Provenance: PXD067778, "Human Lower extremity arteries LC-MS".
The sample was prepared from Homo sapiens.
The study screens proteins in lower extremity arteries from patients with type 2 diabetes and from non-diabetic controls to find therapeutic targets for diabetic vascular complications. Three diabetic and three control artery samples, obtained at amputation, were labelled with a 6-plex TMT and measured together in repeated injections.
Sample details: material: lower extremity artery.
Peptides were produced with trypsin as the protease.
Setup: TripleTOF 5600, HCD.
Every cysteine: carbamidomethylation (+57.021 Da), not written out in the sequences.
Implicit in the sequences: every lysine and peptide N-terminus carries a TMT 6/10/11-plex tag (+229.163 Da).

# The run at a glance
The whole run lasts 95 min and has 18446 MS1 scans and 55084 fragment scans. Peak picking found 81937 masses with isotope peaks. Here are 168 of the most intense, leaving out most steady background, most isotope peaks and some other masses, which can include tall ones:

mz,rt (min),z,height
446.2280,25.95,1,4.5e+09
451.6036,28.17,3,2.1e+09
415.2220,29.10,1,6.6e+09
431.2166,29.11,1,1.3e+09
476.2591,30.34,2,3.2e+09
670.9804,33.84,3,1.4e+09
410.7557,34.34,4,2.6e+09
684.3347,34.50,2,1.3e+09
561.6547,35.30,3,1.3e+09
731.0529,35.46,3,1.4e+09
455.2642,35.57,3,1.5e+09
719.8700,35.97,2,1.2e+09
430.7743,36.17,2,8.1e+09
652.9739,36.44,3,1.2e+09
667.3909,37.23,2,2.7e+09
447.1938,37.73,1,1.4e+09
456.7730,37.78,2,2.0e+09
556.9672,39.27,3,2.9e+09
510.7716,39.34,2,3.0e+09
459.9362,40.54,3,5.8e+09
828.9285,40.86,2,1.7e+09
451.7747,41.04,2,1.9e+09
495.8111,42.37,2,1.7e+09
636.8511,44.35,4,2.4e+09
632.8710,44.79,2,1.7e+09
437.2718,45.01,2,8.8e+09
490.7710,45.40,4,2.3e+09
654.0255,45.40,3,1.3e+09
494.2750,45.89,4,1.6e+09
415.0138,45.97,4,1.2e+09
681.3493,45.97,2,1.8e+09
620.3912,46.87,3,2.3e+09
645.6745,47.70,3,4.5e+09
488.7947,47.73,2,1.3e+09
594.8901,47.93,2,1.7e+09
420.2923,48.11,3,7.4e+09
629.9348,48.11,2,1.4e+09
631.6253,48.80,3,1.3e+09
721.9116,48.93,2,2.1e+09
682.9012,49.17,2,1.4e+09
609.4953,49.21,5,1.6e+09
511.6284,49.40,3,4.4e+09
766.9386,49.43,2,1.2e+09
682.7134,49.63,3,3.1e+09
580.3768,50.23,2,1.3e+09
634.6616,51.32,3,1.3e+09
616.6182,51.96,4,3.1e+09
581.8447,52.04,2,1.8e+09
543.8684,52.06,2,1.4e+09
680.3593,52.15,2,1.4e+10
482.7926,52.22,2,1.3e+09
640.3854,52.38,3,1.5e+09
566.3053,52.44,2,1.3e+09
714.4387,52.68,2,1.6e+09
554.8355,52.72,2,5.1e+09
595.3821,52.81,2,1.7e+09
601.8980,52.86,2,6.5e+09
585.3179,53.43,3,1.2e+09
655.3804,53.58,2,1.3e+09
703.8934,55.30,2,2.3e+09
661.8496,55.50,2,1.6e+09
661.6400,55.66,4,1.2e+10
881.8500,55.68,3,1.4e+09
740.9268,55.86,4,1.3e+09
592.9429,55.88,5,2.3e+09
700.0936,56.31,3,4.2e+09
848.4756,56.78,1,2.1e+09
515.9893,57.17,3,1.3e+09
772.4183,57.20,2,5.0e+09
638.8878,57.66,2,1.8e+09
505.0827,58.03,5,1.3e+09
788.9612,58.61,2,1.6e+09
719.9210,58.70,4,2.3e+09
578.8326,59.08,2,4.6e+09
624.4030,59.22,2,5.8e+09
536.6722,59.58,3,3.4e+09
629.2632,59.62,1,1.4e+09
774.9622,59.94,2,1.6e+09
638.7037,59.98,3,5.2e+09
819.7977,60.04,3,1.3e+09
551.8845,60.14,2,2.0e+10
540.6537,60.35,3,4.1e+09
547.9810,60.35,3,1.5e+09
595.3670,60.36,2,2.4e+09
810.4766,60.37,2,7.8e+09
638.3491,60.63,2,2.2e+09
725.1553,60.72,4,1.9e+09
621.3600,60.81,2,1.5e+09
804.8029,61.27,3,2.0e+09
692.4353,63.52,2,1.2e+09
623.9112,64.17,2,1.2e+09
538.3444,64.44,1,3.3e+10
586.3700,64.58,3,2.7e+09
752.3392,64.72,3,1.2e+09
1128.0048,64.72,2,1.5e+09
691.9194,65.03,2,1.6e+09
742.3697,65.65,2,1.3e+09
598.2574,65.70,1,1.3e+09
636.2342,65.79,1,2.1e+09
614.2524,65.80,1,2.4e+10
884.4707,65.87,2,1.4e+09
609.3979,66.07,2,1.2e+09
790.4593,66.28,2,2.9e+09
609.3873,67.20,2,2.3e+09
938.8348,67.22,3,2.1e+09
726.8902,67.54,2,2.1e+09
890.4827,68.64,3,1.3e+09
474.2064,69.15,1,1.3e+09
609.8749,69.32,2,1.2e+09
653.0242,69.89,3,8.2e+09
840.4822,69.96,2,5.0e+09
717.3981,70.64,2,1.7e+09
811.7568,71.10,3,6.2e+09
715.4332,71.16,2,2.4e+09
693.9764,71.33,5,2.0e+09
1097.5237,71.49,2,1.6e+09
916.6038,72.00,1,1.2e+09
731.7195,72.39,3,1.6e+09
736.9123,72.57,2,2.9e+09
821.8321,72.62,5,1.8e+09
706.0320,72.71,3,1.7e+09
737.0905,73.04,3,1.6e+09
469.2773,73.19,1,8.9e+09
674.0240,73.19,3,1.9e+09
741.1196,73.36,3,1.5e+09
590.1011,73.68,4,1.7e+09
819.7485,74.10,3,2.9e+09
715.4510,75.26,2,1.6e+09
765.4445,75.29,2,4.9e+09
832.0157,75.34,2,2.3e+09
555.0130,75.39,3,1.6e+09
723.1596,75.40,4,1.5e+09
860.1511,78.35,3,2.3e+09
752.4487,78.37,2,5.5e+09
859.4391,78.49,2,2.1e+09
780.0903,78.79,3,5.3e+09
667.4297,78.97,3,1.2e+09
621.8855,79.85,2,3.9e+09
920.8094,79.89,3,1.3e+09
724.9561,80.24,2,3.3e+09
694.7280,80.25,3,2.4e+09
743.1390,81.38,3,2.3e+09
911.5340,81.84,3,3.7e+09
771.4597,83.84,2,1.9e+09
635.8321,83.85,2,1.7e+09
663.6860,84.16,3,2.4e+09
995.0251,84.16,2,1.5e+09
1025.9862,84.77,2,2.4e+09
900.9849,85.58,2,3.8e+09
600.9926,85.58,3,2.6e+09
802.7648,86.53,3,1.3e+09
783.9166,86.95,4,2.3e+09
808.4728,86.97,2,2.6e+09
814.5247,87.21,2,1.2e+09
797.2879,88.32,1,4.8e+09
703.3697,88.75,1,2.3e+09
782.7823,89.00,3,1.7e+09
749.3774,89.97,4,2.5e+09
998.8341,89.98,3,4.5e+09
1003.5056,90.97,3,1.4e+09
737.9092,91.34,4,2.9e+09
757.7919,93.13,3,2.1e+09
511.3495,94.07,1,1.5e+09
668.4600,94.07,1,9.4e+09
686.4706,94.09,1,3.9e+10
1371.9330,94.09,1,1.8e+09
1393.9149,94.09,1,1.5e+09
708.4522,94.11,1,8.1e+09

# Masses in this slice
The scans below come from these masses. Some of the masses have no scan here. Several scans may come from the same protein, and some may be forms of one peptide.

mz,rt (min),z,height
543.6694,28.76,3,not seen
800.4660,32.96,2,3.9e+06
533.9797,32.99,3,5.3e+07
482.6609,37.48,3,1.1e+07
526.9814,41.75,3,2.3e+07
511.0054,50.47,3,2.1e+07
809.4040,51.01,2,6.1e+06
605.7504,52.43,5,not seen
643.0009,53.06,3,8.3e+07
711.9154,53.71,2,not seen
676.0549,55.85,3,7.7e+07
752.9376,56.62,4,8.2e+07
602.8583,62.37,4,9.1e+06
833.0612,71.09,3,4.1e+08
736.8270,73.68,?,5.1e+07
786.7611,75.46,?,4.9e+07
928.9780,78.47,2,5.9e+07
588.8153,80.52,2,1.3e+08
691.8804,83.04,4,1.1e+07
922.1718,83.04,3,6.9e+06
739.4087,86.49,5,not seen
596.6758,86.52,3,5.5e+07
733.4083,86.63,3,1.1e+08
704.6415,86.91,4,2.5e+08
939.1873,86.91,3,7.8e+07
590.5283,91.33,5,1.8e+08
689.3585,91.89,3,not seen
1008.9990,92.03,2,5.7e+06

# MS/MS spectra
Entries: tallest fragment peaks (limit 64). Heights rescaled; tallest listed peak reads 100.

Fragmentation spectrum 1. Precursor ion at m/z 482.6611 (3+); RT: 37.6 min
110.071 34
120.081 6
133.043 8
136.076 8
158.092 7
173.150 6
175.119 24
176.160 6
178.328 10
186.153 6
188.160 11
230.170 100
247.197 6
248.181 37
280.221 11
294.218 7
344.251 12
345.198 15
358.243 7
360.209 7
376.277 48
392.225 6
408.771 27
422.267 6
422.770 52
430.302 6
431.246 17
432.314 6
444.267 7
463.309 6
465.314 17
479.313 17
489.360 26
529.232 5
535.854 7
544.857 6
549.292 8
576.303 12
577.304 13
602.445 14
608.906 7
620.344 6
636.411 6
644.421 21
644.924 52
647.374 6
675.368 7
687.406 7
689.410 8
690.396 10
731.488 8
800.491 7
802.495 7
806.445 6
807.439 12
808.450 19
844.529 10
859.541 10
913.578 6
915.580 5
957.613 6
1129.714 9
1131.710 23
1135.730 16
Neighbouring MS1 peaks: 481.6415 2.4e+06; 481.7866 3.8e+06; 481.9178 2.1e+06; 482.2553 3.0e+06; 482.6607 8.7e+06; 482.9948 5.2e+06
Peak labels: no ion series assigned
Suggested sequence: no peptide assigned

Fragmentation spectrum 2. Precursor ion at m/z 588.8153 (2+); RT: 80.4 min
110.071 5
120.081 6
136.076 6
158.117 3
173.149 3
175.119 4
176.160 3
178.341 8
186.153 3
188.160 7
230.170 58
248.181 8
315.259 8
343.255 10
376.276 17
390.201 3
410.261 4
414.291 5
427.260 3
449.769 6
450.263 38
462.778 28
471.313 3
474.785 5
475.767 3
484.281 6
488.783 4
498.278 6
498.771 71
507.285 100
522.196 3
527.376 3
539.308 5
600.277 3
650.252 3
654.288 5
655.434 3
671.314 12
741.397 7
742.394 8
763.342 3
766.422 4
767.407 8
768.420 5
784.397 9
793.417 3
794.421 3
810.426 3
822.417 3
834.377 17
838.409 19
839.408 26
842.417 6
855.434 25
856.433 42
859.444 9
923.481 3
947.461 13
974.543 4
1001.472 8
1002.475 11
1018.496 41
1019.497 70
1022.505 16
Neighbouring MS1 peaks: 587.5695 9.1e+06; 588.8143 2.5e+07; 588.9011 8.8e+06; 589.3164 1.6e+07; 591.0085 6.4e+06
Peak labels: no ion series assigned
Suggested sequence: no reliable match

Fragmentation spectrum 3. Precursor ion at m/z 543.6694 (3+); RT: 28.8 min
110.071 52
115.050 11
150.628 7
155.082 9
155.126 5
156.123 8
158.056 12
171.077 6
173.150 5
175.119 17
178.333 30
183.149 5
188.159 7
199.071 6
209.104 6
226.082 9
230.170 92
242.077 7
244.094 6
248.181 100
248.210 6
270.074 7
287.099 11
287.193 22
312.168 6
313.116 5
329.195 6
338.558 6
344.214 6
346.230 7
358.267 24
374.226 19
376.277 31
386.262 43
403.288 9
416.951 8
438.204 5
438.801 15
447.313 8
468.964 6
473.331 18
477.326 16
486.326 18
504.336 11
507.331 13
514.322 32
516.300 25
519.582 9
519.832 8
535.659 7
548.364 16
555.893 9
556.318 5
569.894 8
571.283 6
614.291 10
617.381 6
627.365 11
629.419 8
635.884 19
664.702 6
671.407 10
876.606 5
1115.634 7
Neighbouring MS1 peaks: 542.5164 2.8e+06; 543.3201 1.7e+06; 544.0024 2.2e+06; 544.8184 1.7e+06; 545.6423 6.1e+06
Peak labels: no ion series assigned
Suggested sequence: not identified

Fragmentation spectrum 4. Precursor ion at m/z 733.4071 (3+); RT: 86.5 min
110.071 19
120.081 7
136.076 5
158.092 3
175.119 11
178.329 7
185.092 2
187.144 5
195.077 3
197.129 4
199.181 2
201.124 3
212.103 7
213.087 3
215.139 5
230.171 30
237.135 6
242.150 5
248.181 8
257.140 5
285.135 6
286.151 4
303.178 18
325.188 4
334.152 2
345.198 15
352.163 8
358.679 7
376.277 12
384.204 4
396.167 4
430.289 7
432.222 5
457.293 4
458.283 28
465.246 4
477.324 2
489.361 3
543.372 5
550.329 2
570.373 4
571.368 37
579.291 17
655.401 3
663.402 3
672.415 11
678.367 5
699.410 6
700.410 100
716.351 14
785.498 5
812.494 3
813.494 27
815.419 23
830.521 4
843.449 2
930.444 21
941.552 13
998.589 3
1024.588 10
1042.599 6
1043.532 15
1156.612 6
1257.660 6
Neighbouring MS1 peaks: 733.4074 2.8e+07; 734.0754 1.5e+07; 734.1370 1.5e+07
Peak labels:
175.119 y1 +R
303.178 y2 +Q
432.222 y3 +E
579.291 y4 +F
716.351 y5 +H
358.679 y5²⁺
815.419 y6 +V
930.444 y7 +D
1043.532 y8 +I
1156.612 y9 +L
1257.660 y10 +T
345.198 b1 +D
458.283 b2 +L
571.368 b3 +L
700.410 b4 +E
813.494 b5 +L
941.552 b6 +Q
1042.599 b7 +T
158.092 y1-NH3
286.151 y2-NH3
1024.588 b7-H2O
430.289 a2
543.372 a3
672.415 a4
785.498 a5
187.144 internal TL-CO
197.129 internal TL-H2O
215.139 internal TL
237.135 internal VH
242.150 internal LQ
257.140 internal HF-CO
285.135 internal HF
352.163 internal DVH
384.204 internal VHF
465.246 internal IDVH
110.071 immonium H
120.081 immonium F
230.171 intact tag
Suggested sequence: DLLELQTLIDVHFEQR
Match probability: 0.99
Protein: Troponin T, slow skeletal muscle (TNNT1, P13805)

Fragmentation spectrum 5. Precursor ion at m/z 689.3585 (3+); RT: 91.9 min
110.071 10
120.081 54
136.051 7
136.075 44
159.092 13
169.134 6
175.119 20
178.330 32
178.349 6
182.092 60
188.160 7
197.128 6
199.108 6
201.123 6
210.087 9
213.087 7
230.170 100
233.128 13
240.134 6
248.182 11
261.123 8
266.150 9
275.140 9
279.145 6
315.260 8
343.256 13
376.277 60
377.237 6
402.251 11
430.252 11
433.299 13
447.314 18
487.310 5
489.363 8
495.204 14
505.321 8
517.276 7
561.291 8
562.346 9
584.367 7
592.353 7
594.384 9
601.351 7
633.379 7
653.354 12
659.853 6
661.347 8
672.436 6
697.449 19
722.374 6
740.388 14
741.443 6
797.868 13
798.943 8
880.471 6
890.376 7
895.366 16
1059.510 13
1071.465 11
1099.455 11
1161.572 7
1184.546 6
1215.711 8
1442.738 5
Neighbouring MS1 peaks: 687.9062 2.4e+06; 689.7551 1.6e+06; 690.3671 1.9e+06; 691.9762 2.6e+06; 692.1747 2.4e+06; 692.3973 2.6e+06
Peak labels: no ion series assigned
Suggested sequence: none found

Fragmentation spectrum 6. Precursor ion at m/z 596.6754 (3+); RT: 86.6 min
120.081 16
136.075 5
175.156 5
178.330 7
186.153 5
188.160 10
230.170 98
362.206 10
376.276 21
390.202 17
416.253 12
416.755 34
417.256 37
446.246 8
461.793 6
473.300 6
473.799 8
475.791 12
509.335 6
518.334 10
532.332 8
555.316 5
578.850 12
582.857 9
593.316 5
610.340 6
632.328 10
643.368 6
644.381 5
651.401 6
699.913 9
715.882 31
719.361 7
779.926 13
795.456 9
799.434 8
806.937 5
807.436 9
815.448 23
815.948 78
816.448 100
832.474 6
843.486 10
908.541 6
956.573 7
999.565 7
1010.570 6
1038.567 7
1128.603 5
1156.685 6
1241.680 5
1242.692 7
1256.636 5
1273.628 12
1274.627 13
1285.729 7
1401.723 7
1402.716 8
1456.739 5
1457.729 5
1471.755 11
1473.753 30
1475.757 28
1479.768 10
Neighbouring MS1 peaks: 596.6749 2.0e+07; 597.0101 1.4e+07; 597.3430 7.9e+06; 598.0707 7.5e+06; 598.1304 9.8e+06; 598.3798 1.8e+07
Peak labels: no ion series assigned
Suggested sequence: no reliable match

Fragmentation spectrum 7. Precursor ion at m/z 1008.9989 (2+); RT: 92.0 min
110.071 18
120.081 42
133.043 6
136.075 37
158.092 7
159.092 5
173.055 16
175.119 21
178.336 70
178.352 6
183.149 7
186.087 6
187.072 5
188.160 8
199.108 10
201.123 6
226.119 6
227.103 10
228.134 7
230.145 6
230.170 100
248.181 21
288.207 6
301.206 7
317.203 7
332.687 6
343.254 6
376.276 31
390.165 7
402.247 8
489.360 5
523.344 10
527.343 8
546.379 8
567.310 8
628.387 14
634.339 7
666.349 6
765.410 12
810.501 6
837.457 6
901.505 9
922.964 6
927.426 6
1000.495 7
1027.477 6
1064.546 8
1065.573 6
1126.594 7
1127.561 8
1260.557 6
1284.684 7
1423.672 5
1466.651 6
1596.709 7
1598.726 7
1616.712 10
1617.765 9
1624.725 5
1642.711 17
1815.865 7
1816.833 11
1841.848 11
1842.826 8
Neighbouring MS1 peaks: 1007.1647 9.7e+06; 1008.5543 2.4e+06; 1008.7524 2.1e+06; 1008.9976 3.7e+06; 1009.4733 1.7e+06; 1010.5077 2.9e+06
Peak labels: no ion series assigned
Suggested sequence: no peptide assigned

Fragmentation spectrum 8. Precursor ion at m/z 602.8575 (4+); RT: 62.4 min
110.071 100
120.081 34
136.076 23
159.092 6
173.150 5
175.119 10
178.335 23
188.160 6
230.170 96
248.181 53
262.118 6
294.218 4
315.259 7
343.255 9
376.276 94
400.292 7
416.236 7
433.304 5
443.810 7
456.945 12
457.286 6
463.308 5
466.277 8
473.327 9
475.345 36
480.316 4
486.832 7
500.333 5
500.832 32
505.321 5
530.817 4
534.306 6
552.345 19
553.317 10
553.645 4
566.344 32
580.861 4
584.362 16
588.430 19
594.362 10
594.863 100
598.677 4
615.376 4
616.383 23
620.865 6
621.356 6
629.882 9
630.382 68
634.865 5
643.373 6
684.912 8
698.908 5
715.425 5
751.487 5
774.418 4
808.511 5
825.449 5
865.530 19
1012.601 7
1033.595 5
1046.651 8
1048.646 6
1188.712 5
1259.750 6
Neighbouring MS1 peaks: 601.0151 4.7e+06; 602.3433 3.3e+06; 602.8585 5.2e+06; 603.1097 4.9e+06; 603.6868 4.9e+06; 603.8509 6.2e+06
Peak labels:
376.276 y1 +K
475.345 y2 +V
588.430 y3 +L
751.487 y4 +Y
808.511 y5 +G
865.530 y6 +G
1012.601 y7 +F
294.218 b1²⁺ +K
400.292 b3²⁺ +VL
443.810 b4²⁺ +S
500.832 b5²⁺ +N
566.344 b6²⁺ +M
1188.712 b7 +G
594.863 b7²⁺
1259.750 b8 +A
630.382 b8²⁺
698.908 b9²⁺ +H
466.277 b9³⁺
534.306 b11³⁺ +FG
553.317 b12³⁺ +G
262.118 internal FGG
110.071 immonium H
120.081 immonium F
136.076 immonium Y
230.170 intact tag
Suggested sequence: KVLSNMGAHFGGYLVK
Match probability: 0.99
Protein: Troponin T, slow skeletal muscle (TNNT1, P13805)

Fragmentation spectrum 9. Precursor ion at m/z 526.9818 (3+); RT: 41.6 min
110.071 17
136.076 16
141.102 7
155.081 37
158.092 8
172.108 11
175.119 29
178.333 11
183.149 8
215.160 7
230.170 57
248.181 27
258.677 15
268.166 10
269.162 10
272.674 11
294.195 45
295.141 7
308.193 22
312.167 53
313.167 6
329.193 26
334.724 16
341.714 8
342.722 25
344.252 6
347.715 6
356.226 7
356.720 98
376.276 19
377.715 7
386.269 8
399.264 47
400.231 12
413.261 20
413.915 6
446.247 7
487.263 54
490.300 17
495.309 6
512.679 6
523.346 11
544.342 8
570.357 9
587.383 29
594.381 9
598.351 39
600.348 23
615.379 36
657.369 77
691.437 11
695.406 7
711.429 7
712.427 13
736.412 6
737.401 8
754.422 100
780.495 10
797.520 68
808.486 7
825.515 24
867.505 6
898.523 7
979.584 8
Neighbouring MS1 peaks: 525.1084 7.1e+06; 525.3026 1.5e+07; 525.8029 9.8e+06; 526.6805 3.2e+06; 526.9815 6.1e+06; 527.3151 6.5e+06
Peak labels:
175.119 y1 +R
329.193 y3 +PG
400.231 y4 +A
487.263 y5 +S
600.348 y6 +L
657.369 y7 +G
754.422 y8 +P
377.715 y8²⁺
867.505 y9 +L
386.269 b1 +R
544.342 b3 +AS
272.674 b3²⁺
615.379 b4 +A
308.193 b4²⁺
712.427 b5 +P
356.720 b5²⁺
825.515 b6 +L
413.261 b6²⁺
979.584 b8 +PG
490.300 b8²⁺
158.092 y1-NH3
312.167 y3-NH3
736.412 y8-H2O
737.401 y8-NH3
598.351 b4-NH3
695.406 b5-NH3
347.715 b5-H2O²⁺
808.486 b6-NH3
587.383 a4
797.520 a6
155.081 internal PG
268.166 internal LPG
230.170 intact tag
Suggested sequence: RASAPLPGLSAPGR
Match probability: 0.99
Protein: Heat shock protein beta-6 (HSPB6, O14558)

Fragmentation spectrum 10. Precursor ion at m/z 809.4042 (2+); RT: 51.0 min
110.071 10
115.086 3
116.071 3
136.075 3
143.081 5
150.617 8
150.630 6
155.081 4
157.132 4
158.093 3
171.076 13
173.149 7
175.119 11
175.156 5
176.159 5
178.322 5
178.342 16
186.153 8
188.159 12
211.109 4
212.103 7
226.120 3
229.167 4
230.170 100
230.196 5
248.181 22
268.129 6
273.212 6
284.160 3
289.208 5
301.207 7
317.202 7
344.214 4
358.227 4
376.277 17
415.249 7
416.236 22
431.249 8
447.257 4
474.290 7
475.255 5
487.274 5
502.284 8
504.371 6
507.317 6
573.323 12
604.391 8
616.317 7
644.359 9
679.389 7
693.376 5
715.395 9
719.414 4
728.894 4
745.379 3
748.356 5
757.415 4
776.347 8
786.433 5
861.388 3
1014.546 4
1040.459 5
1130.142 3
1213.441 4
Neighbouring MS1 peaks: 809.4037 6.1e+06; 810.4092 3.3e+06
Peak labels:
376.277 y1 +K
507.317 y2 +M
301.207 b1 +A
416.236 b2 +D
487.274 b3 +A
616.317 b4 +E
776.347 b5 +C
1040.459 b7 +YT
273.212 a1
748.356 a5
136.075 immonium Y
230.170 intact tag
Suggested sequence: ADAECYTAMK
Match probability: 0.99
Protein: Erlin-2 (ERLIN2, O94905)

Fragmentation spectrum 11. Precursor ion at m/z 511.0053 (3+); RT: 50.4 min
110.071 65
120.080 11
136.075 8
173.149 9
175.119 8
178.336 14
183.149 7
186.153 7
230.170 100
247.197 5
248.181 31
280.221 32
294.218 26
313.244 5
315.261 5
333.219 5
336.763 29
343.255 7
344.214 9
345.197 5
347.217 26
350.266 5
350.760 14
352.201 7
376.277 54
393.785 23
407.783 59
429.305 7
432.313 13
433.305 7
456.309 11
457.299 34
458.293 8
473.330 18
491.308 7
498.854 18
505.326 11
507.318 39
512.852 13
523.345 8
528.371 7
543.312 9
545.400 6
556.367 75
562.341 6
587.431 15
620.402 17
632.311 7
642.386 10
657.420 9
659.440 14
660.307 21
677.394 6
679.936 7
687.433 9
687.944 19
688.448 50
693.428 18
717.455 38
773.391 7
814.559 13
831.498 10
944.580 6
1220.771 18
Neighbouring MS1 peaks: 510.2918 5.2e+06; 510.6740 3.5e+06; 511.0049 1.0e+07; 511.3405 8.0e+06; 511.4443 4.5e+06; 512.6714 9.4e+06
Peak labels:
376.277 y1 +K
717.455 y4 +NLN
831.498 y5 +N
944.580 y6 +I
587.431 b1 +K
294.218 b1²⁺
350.760 b2²⁺ +I
814.559 b3 +N
407.783 b3²⁺
505.326 precursor-NH3³⁺
230.170 intact tag
Suggested sequence: KINNLNK
Match probability: 0.40
Lower-ranked matches: KLNNLNK 0.40
Leucine and isoleucine cannot be told apart here.
Protein: KIF-binding protein (KIFBP, Q96EK5) (or a close relative)

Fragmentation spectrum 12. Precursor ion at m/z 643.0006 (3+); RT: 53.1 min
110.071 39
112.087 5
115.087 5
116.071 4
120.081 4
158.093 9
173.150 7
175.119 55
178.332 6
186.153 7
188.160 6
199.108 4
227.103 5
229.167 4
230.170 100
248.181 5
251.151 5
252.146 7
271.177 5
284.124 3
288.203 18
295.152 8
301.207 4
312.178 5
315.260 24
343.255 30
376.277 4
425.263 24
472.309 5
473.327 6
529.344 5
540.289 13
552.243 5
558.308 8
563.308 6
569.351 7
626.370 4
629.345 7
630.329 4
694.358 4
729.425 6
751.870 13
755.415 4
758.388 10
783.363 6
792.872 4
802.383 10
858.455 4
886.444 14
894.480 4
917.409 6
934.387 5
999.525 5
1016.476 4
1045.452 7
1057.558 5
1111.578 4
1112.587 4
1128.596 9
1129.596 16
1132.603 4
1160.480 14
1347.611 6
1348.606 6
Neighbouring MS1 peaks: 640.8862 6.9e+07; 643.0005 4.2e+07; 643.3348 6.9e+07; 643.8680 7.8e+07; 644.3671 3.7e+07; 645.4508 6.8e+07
Peak labels:
175.119 y1 +R
312.178 y2 +H
425.263 y3 +I
540.289 y4 +D
802.383 y6 +FD
917.409 y7 +D
1016.476 y8 +V
792.872 y13²⁺
343.255 b1 +I
569.351 b3 +PE
626.370 b4 +G
755.415 b5 +E
563.308 b8²⁺ +RVD
694.358 b10²⁺ +FD
751.870 b11²⁺ +D
158.093 y1-NH3
295.152 y2-NH3
315.260 a1
199.108 internal PE-CO
227.103 internal PE
251.151 internal IH
284.124 internal PEG
110.071 immonium H
112.087 immonium R-NH3
120.081 immonium F
230.170 intact tag
Suggested sequence: IPEGERVDFDDIHR
Match probability: 0.99
Protein: Troponin T, slow skeletal muscle (TNNT1, P13805)
Likely co-fragmented peptide: AQEAEQLLR, charge 2, m/z 643.87; its peaks: y2 288.203, y4 529.344, b3 558.308, b4 629.345, y6 729.425, b5 758.388, b6 886.444

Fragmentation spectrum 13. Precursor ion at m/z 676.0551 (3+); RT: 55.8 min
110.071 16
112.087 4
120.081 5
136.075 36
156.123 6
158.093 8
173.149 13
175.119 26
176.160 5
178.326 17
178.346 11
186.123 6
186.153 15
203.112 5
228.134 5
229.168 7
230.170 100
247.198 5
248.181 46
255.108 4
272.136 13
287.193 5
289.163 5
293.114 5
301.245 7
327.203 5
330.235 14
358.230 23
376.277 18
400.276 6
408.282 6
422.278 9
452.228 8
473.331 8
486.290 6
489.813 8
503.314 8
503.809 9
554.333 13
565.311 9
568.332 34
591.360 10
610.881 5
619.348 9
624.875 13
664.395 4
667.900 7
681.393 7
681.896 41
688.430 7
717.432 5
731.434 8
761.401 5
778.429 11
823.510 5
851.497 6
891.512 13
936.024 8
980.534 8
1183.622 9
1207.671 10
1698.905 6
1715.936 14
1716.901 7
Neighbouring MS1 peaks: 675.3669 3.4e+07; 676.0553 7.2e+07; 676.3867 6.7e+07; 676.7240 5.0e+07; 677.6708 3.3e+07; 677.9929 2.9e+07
Peak labels:
175.119 y1 +R
289.163 y2 +N
452.228 y3 +Y
565.311 y4 +L
778.429 y6 +NV
891.512 y7 +I
1183.622 y9 +YE
358.230 b1 +Q
486.290 b2 +Q
422.278 b3²⁺ +K
503.809 b4²⁺ +Y
568.332 b5²⁺ +E
624.875 b6²⁺ +I
681.896 b7²⁺ +N
731.434 b8²⁺ +V
158.093 y1-NH3
272.136 y2-NH3
761.401 y6-NH3
330.235 a1
327.203 internal INV
112.087 immonium R-NH3
136.075 immonium Y
230.170 intact tag
Suggested sequence: QQKYEINVLYNR
Match probability: 0.99
Protein: Troponin T, slow skeletal muscle (TNNT1, P13805)

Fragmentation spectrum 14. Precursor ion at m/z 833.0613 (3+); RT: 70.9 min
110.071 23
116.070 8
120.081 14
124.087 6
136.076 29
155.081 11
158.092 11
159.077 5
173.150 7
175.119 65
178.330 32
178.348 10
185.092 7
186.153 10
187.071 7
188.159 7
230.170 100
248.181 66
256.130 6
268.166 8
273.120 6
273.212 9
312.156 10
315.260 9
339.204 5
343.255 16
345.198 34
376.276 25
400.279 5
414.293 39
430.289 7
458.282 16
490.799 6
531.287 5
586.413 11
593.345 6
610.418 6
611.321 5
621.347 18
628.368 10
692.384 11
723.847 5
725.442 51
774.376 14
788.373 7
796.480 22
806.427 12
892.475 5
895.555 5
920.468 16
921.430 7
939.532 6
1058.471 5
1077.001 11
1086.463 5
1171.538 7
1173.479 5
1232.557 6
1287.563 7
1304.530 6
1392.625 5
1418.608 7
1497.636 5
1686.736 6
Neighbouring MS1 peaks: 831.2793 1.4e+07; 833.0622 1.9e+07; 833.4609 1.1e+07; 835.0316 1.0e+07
Peak labels: no ion series assigned
Suggested sequence: no reliable match

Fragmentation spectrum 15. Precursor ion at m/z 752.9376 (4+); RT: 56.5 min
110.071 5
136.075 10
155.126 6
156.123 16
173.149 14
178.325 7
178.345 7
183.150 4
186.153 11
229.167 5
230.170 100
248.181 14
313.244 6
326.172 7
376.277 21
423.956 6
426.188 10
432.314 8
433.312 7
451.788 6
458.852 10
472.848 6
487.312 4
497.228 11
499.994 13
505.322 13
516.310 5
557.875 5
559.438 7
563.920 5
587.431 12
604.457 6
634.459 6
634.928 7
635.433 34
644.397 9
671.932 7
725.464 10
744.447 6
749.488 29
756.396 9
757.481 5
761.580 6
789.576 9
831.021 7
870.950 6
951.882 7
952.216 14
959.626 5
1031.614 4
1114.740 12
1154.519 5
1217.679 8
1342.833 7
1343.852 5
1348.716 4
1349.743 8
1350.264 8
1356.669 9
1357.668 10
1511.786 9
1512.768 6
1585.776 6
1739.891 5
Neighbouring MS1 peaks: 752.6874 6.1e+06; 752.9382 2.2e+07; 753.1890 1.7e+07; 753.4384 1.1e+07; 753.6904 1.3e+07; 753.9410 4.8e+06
Peak labels:
376.277 y1 +K
505.322 y2 +E
451.788 y5²⁺ +QLR
1031.614 y6 +E
516.310 y6²⁺
1217.679 y8 +GE
1348.716 y9 +M
1511.786 y10 +Y
756.396 y10²⁺
1739.891 y12 +ID
587.431 b1 +K
472.848 b2²⁺ +K
635.433 b5²⁺ +PLD
423.956 b5³⁺
749.488 b7²⁺ +ID
499.994 b7³⁺
831.021 b8²⁺ +Y
487.312 y2-H2O
644.397 y3-NH3
757.481 y4-NH3
559.438 a1
326.172 internal PLD
136.075 immonium Y
230.170 intact tag
Suggested sequence: KKPLDIDYMGEEQLREK
Match probability: 0.99
Protein: a variant or close relative of Troponin T, slow skeletal muscle (TNNT1, P13805)

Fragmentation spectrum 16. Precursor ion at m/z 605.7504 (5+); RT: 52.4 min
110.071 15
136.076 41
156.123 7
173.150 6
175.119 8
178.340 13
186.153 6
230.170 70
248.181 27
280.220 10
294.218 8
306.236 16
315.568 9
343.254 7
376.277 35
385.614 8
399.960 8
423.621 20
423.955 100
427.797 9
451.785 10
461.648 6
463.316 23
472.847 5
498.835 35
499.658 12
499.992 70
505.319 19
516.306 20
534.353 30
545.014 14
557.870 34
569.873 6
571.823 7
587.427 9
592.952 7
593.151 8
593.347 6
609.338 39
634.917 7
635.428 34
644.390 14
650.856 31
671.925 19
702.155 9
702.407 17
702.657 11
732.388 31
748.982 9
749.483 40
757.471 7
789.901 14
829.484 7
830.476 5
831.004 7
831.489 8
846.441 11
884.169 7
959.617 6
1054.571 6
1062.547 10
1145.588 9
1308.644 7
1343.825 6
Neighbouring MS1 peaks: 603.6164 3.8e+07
Compared with scan 15, this peptide measures about 15.99 Da heavier. The peaks in common include scan 15's b5²⁺, b5³⁺, b7²⁺, b7³⁺, y1, y2, y5²⁺ and y6²⁺.
Peak labels:
376.277 y1 +K
505.319 y2 +E
451.785 y5²⁺ +QLR
516.306 y6²⁺ +E
609.338 y8²⁺ +GE
587.427 b1 +K
294.218 b1²⁺
472.847 b2²⁺ +K
315.568 b2³⁺
385.614 b4³⁺ +PL
635.428 b5²⁺ +D
423.955 b5³⁺
461.648 b6³⁺ +I
749.483 b7²⁺ +D
499.992 b7³⁺
644.390 y3-NH3
757.471 y4-NH3
571.823 y7-H2O²⁺
592.952 precursor-CH4SO⁵⁺
136.076 immonium Y
230.170 intact tag
593.151 precursor-CH4SO⁵⁺ iso1
593.347 precursor-CH4SO⁵⁺ iso2
Suggested sequence: KKPLDIDYM[Oxidation]GEEQLREK
Match probability: 0.99
Protein: a variant or close relative of Troponin T, slow skeletal muscle (TNNT1, P13805)

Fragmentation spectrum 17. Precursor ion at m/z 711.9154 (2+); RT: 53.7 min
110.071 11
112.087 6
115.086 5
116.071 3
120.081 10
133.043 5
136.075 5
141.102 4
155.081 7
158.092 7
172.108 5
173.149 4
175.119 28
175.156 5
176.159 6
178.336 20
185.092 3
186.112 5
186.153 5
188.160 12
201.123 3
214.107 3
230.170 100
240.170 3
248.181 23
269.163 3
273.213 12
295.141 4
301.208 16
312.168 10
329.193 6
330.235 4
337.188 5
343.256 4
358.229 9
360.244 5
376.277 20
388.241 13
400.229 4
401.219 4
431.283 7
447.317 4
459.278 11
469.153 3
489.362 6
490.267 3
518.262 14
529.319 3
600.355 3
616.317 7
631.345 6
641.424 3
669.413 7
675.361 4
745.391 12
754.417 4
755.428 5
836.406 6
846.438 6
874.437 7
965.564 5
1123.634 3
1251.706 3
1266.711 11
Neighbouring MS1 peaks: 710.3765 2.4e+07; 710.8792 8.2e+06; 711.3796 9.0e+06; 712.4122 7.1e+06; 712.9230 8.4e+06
Compared with scan 9, this peptide measures about 156.11 Da lighter. The peaks in common include that scan's y1, y3, y4, y6 and y8. Shifted by that mass: that scan's b3 to 388.241 (b2 here), b4 to 459.278 (b3 here), b6 to 669.413 (b5 here).
Peak labels:
175.119 y1 +R
329.193 y3 +PG
400.229 y4 +A
600.355 y6 +LS
754.417 y8 +PG
301.208 b1 +A
388.241 b2 +S
459.278 b3 +A
669.413 b5 +PL
158.092 y1-NH3
312.168 y3-NH3
273.213 a1
360.244 a2
431.283 a3
112.087 immonium R-NH3
230.170 intact tag
Suggested sequence: ASAPLPGLSAPGR
Match probability: 0.99
Protein: Heat shock protein beta-6 (HSPB6, O14558)

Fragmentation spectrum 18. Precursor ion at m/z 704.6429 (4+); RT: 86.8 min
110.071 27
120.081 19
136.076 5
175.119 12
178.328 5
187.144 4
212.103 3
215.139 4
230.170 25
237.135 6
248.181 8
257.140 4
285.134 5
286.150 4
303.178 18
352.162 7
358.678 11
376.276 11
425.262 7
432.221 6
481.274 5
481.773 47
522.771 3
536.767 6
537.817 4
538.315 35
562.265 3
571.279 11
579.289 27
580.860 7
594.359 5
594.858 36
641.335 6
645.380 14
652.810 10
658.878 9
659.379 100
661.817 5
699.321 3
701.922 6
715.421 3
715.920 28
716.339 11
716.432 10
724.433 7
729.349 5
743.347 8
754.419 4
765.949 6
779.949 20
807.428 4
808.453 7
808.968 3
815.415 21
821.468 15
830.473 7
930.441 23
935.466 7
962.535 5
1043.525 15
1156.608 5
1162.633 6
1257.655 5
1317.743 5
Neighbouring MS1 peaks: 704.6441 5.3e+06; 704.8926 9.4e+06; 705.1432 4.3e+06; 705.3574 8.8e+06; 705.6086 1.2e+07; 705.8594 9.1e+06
Compared with scan 4, the neutral mass is about 617.34 Da heavier. Shared peaks include scan 4's y3, y4, y5²⁺, y6, y7, y8, y9 and y10. Shifted by that mass: that scan's b1 to 962.535 (b4 here), b4 to 1317.743 (b7 here).
Peak labels:
175.119 y1 +R
303.178 y2 +Q
432.221 y3 +E
579.289 y4 +F
358.678 y5²⁺ +H
815.415 y6 +V
930.441 y7 +D
1043.525 y8 +I
1156.608 y9 +L
1257.655 y10 +T
962.535 b4
481.773 b4²⁺
538.315 b5²⁺ +L
594.858 b6²⁺ +L
1317.743 b7 +E
659.379 b7²⁺
715.920 b8²⁺ +L
779.949 b9²⁺ +Q
830.473 b10²⁺ +T
286.150 y2-NH3
562.265 y4-NH3
699.321 y5-NH3
821.468 b10-H2O²⁺
187.144 internal TL-CO
215.139 internal TL
237.135 internal VH
257.140 internal HF-CO
285.134 internal HF
352.162 internal DVH
715.421 internal EKDL
110.071 immonium H
120.081 immonium F
230.170 intact tag
Suggested sequence: MEKDLLELQTLIDVHFEQR
Match probability: 0.99
Protein: Troponin T, slow skeletal muscle (TNNT1, P13805)
Likely co-fragmented peptide: LQEGYDHSYYFIATFITDHIR, charge 4, m/z 705.36; its peaks: y3 425.262, y5 641.335, y6 754.419, b6 935.466

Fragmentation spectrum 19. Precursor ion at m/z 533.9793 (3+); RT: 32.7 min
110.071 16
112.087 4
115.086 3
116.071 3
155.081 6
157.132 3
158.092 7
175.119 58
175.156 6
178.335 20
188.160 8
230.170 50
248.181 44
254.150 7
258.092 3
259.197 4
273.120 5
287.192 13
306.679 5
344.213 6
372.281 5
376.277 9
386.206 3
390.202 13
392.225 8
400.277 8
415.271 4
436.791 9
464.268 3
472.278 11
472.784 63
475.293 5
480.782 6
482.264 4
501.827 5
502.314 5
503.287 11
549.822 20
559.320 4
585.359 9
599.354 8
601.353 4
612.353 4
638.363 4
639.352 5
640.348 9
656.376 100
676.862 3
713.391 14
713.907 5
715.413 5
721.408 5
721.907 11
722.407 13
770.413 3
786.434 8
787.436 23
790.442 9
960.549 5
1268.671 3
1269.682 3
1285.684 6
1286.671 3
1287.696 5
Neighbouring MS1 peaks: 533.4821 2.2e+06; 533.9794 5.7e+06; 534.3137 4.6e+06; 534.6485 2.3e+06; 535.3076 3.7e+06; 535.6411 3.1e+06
Peak labels:
175.119 y1 +R
559.320 y5
656.376 y6 +P
386.206 y7²⁺ +D
344.213 b1 +N
472.278 b2 +Q
415.271 b3²⁺ +K
472.784 b4²⁺ +D
549.822 b6²⁺ +PG
599.354 b7²⁺ +V
158.092 y1-NH3
273.120 y2-NH3
638.363 y6-H2O
639.352 y6-NH3
464.268 b4-NH3²⁺
155.081 internal PG
254.150 internal PGV
482.264 internal PGVLD
601.353 internal QKD
112.087 immonium R-NH3
230.170 intact tag
Suggested sequence: NQKDPGVLDR
Match probability: 0.99
Protein: Protein S100-A11 (S100A11, P31949)

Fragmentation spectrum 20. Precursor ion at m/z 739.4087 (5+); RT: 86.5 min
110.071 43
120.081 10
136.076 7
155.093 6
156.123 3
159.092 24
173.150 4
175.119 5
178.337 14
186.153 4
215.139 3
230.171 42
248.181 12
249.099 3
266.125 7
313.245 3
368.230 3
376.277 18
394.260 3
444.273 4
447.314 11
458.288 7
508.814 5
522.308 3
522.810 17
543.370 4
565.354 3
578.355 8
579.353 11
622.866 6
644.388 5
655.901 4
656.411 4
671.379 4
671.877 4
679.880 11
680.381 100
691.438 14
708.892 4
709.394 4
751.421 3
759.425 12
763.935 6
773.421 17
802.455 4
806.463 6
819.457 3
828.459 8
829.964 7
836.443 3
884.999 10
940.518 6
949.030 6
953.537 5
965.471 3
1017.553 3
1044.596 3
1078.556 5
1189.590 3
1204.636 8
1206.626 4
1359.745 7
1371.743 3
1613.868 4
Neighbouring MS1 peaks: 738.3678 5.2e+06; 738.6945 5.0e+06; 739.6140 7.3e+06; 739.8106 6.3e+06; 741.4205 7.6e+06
Peak labels:
376.277 y1 +K
447.314 y2 +A
578.355 y3 +M
691.438 y4 +L
806.463 y5 +D
953.537 y6 +F
655.901 y7²⁺ +K
763.935 y9²⁺ +SE
828.459 y10²⁺ +E
884.999 y11²⁺ +L
949.030 y12²⁺ +Q
1017.553 y13²⁺ +H
394.260 b3²⁺ +EKA
458.288 b4²⁺ +Q
522.810 b5²⁺ +E
579.353 b6²⁺ +L
622.866 b7²⁺ +S
1359.745 b8 +D
680.381 b8²⁺
773.421 b9²⁺ +W
829.964 b10²⁺ +I
819.457 y10-H2O²⁺
940.518 y12-NH3²⁺
671.379 b8-H2O²⁺
266.125 internal HQ
110.071 immonium H
120.081 immonium F
159.092 immonium W
230.171 intact tag
671.877 b8-H2O²⁺ iso1
Suggested sequence: EKAQELSDWIHQLESEKFDLMAK as its M+1 isotope
Match probability: 0.98
Protein: Troponin T, slow skeletal muscle (TNNT1, P13805)

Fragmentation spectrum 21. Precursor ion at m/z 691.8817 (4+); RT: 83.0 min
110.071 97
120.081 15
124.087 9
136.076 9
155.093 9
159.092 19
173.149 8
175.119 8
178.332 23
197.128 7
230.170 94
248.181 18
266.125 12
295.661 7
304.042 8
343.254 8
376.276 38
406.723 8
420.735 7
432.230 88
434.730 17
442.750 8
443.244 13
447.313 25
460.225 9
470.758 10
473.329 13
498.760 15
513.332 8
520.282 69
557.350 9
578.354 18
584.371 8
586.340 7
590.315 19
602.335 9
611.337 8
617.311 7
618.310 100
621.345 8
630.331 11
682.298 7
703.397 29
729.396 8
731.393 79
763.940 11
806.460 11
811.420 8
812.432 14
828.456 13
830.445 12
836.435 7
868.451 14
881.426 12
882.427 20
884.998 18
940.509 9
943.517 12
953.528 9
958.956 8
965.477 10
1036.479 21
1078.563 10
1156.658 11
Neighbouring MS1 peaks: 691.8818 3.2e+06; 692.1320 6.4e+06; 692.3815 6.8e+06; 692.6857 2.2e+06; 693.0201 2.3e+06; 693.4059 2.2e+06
Peak labels:
376.276 y1 +K
447.313 y2 +A
578.354 y3 +M
806.460 y5 +DL
953.528 y6 +F
763.940 y9²⁺ +SEK
828.456 y10²⁺ +E
884.998 y11²⁺ +L
432.230 b2 +SD
618.310 b3 +W
731.393 b4 +I
868.451 b5 +H
434.730 b5²⁺
498.760 b6²⁺ +Q
940.509 y12-NH3²⁺
590.315 a3
703.397 a4
266.125 internal HQ
110.071 immonium H
120.081 immonium F
159.092 immonium W
230.170 intact tag
Suggested sequence: SDWIHQLESEKFDLMAK
Match probability: 0.99
Protein: Troponin T, slow skeletal muscle (TNNT1, P13805)

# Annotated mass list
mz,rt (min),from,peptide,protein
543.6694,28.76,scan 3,unassigned,-
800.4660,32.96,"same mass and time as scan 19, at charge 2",NQKDPGVLDR,S100A11
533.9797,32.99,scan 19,NQKDPGVLDR,S100A11
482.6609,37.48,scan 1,unassigned,-
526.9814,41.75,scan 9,RASAPLPGLSAPGR,HSPB6
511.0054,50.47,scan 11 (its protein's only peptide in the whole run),KINNLNK (I or L uncertain),KIFBP (or a close relative) (rests on one peptide)
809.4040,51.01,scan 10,ADAECYTAMK,ERLIN2
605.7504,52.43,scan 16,KKPLDIDYM[Oxidation]GEEQLREK,a variant or close relative of TNNT1
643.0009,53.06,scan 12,IPEGERVDFDDIHR,TNNT1
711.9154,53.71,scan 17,ASAPLPGLSAPGR,HSPB6
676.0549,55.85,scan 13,QQKYEINVLYNR,TNNT1
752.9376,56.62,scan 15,KKPLDIDYMGEEQLREK,a variant or close relative of TNNT1
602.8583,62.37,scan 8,KVLSNMGAHFGGYLVK,TNNT1
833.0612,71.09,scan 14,unassigned,-
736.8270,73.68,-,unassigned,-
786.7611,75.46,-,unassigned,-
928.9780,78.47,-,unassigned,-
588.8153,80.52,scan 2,unassigned,-
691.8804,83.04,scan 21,SDWIHQLESEKFDLMAK,TNNT1
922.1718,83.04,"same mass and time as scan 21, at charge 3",SDWIHQLESEKFDLMAK,TNNT1
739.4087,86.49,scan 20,EKAQELSDWIHQLESEKFDLMAK as its M+1 isotope,TNNT1
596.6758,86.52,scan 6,unassigned,-
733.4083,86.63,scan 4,DLLELQTLIDVHFEQR,TNNT1
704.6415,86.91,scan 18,MEKDLLELQTLIDVHFEQR,TNNT1
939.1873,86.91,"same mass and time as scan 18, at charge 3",MEKDLLELQTLIDVHFEQR,TNNT1
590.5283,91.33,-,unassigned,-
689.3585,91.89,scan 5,unassigned,-
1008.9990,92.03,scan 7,unassigned,-

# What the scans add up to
- Scans 4, 8, 12, 13, 15, 16, 18, 20 and 21: 8 peptides of Troponin T, slow skeletal muscle (TNNT1, P13805) or of its close relatives.
- Scans 9 and 17: 2 peptides of Heat shock protein beta-6 (HSPB6, O14558). These scans cover residues 14-27 of its 160 residues.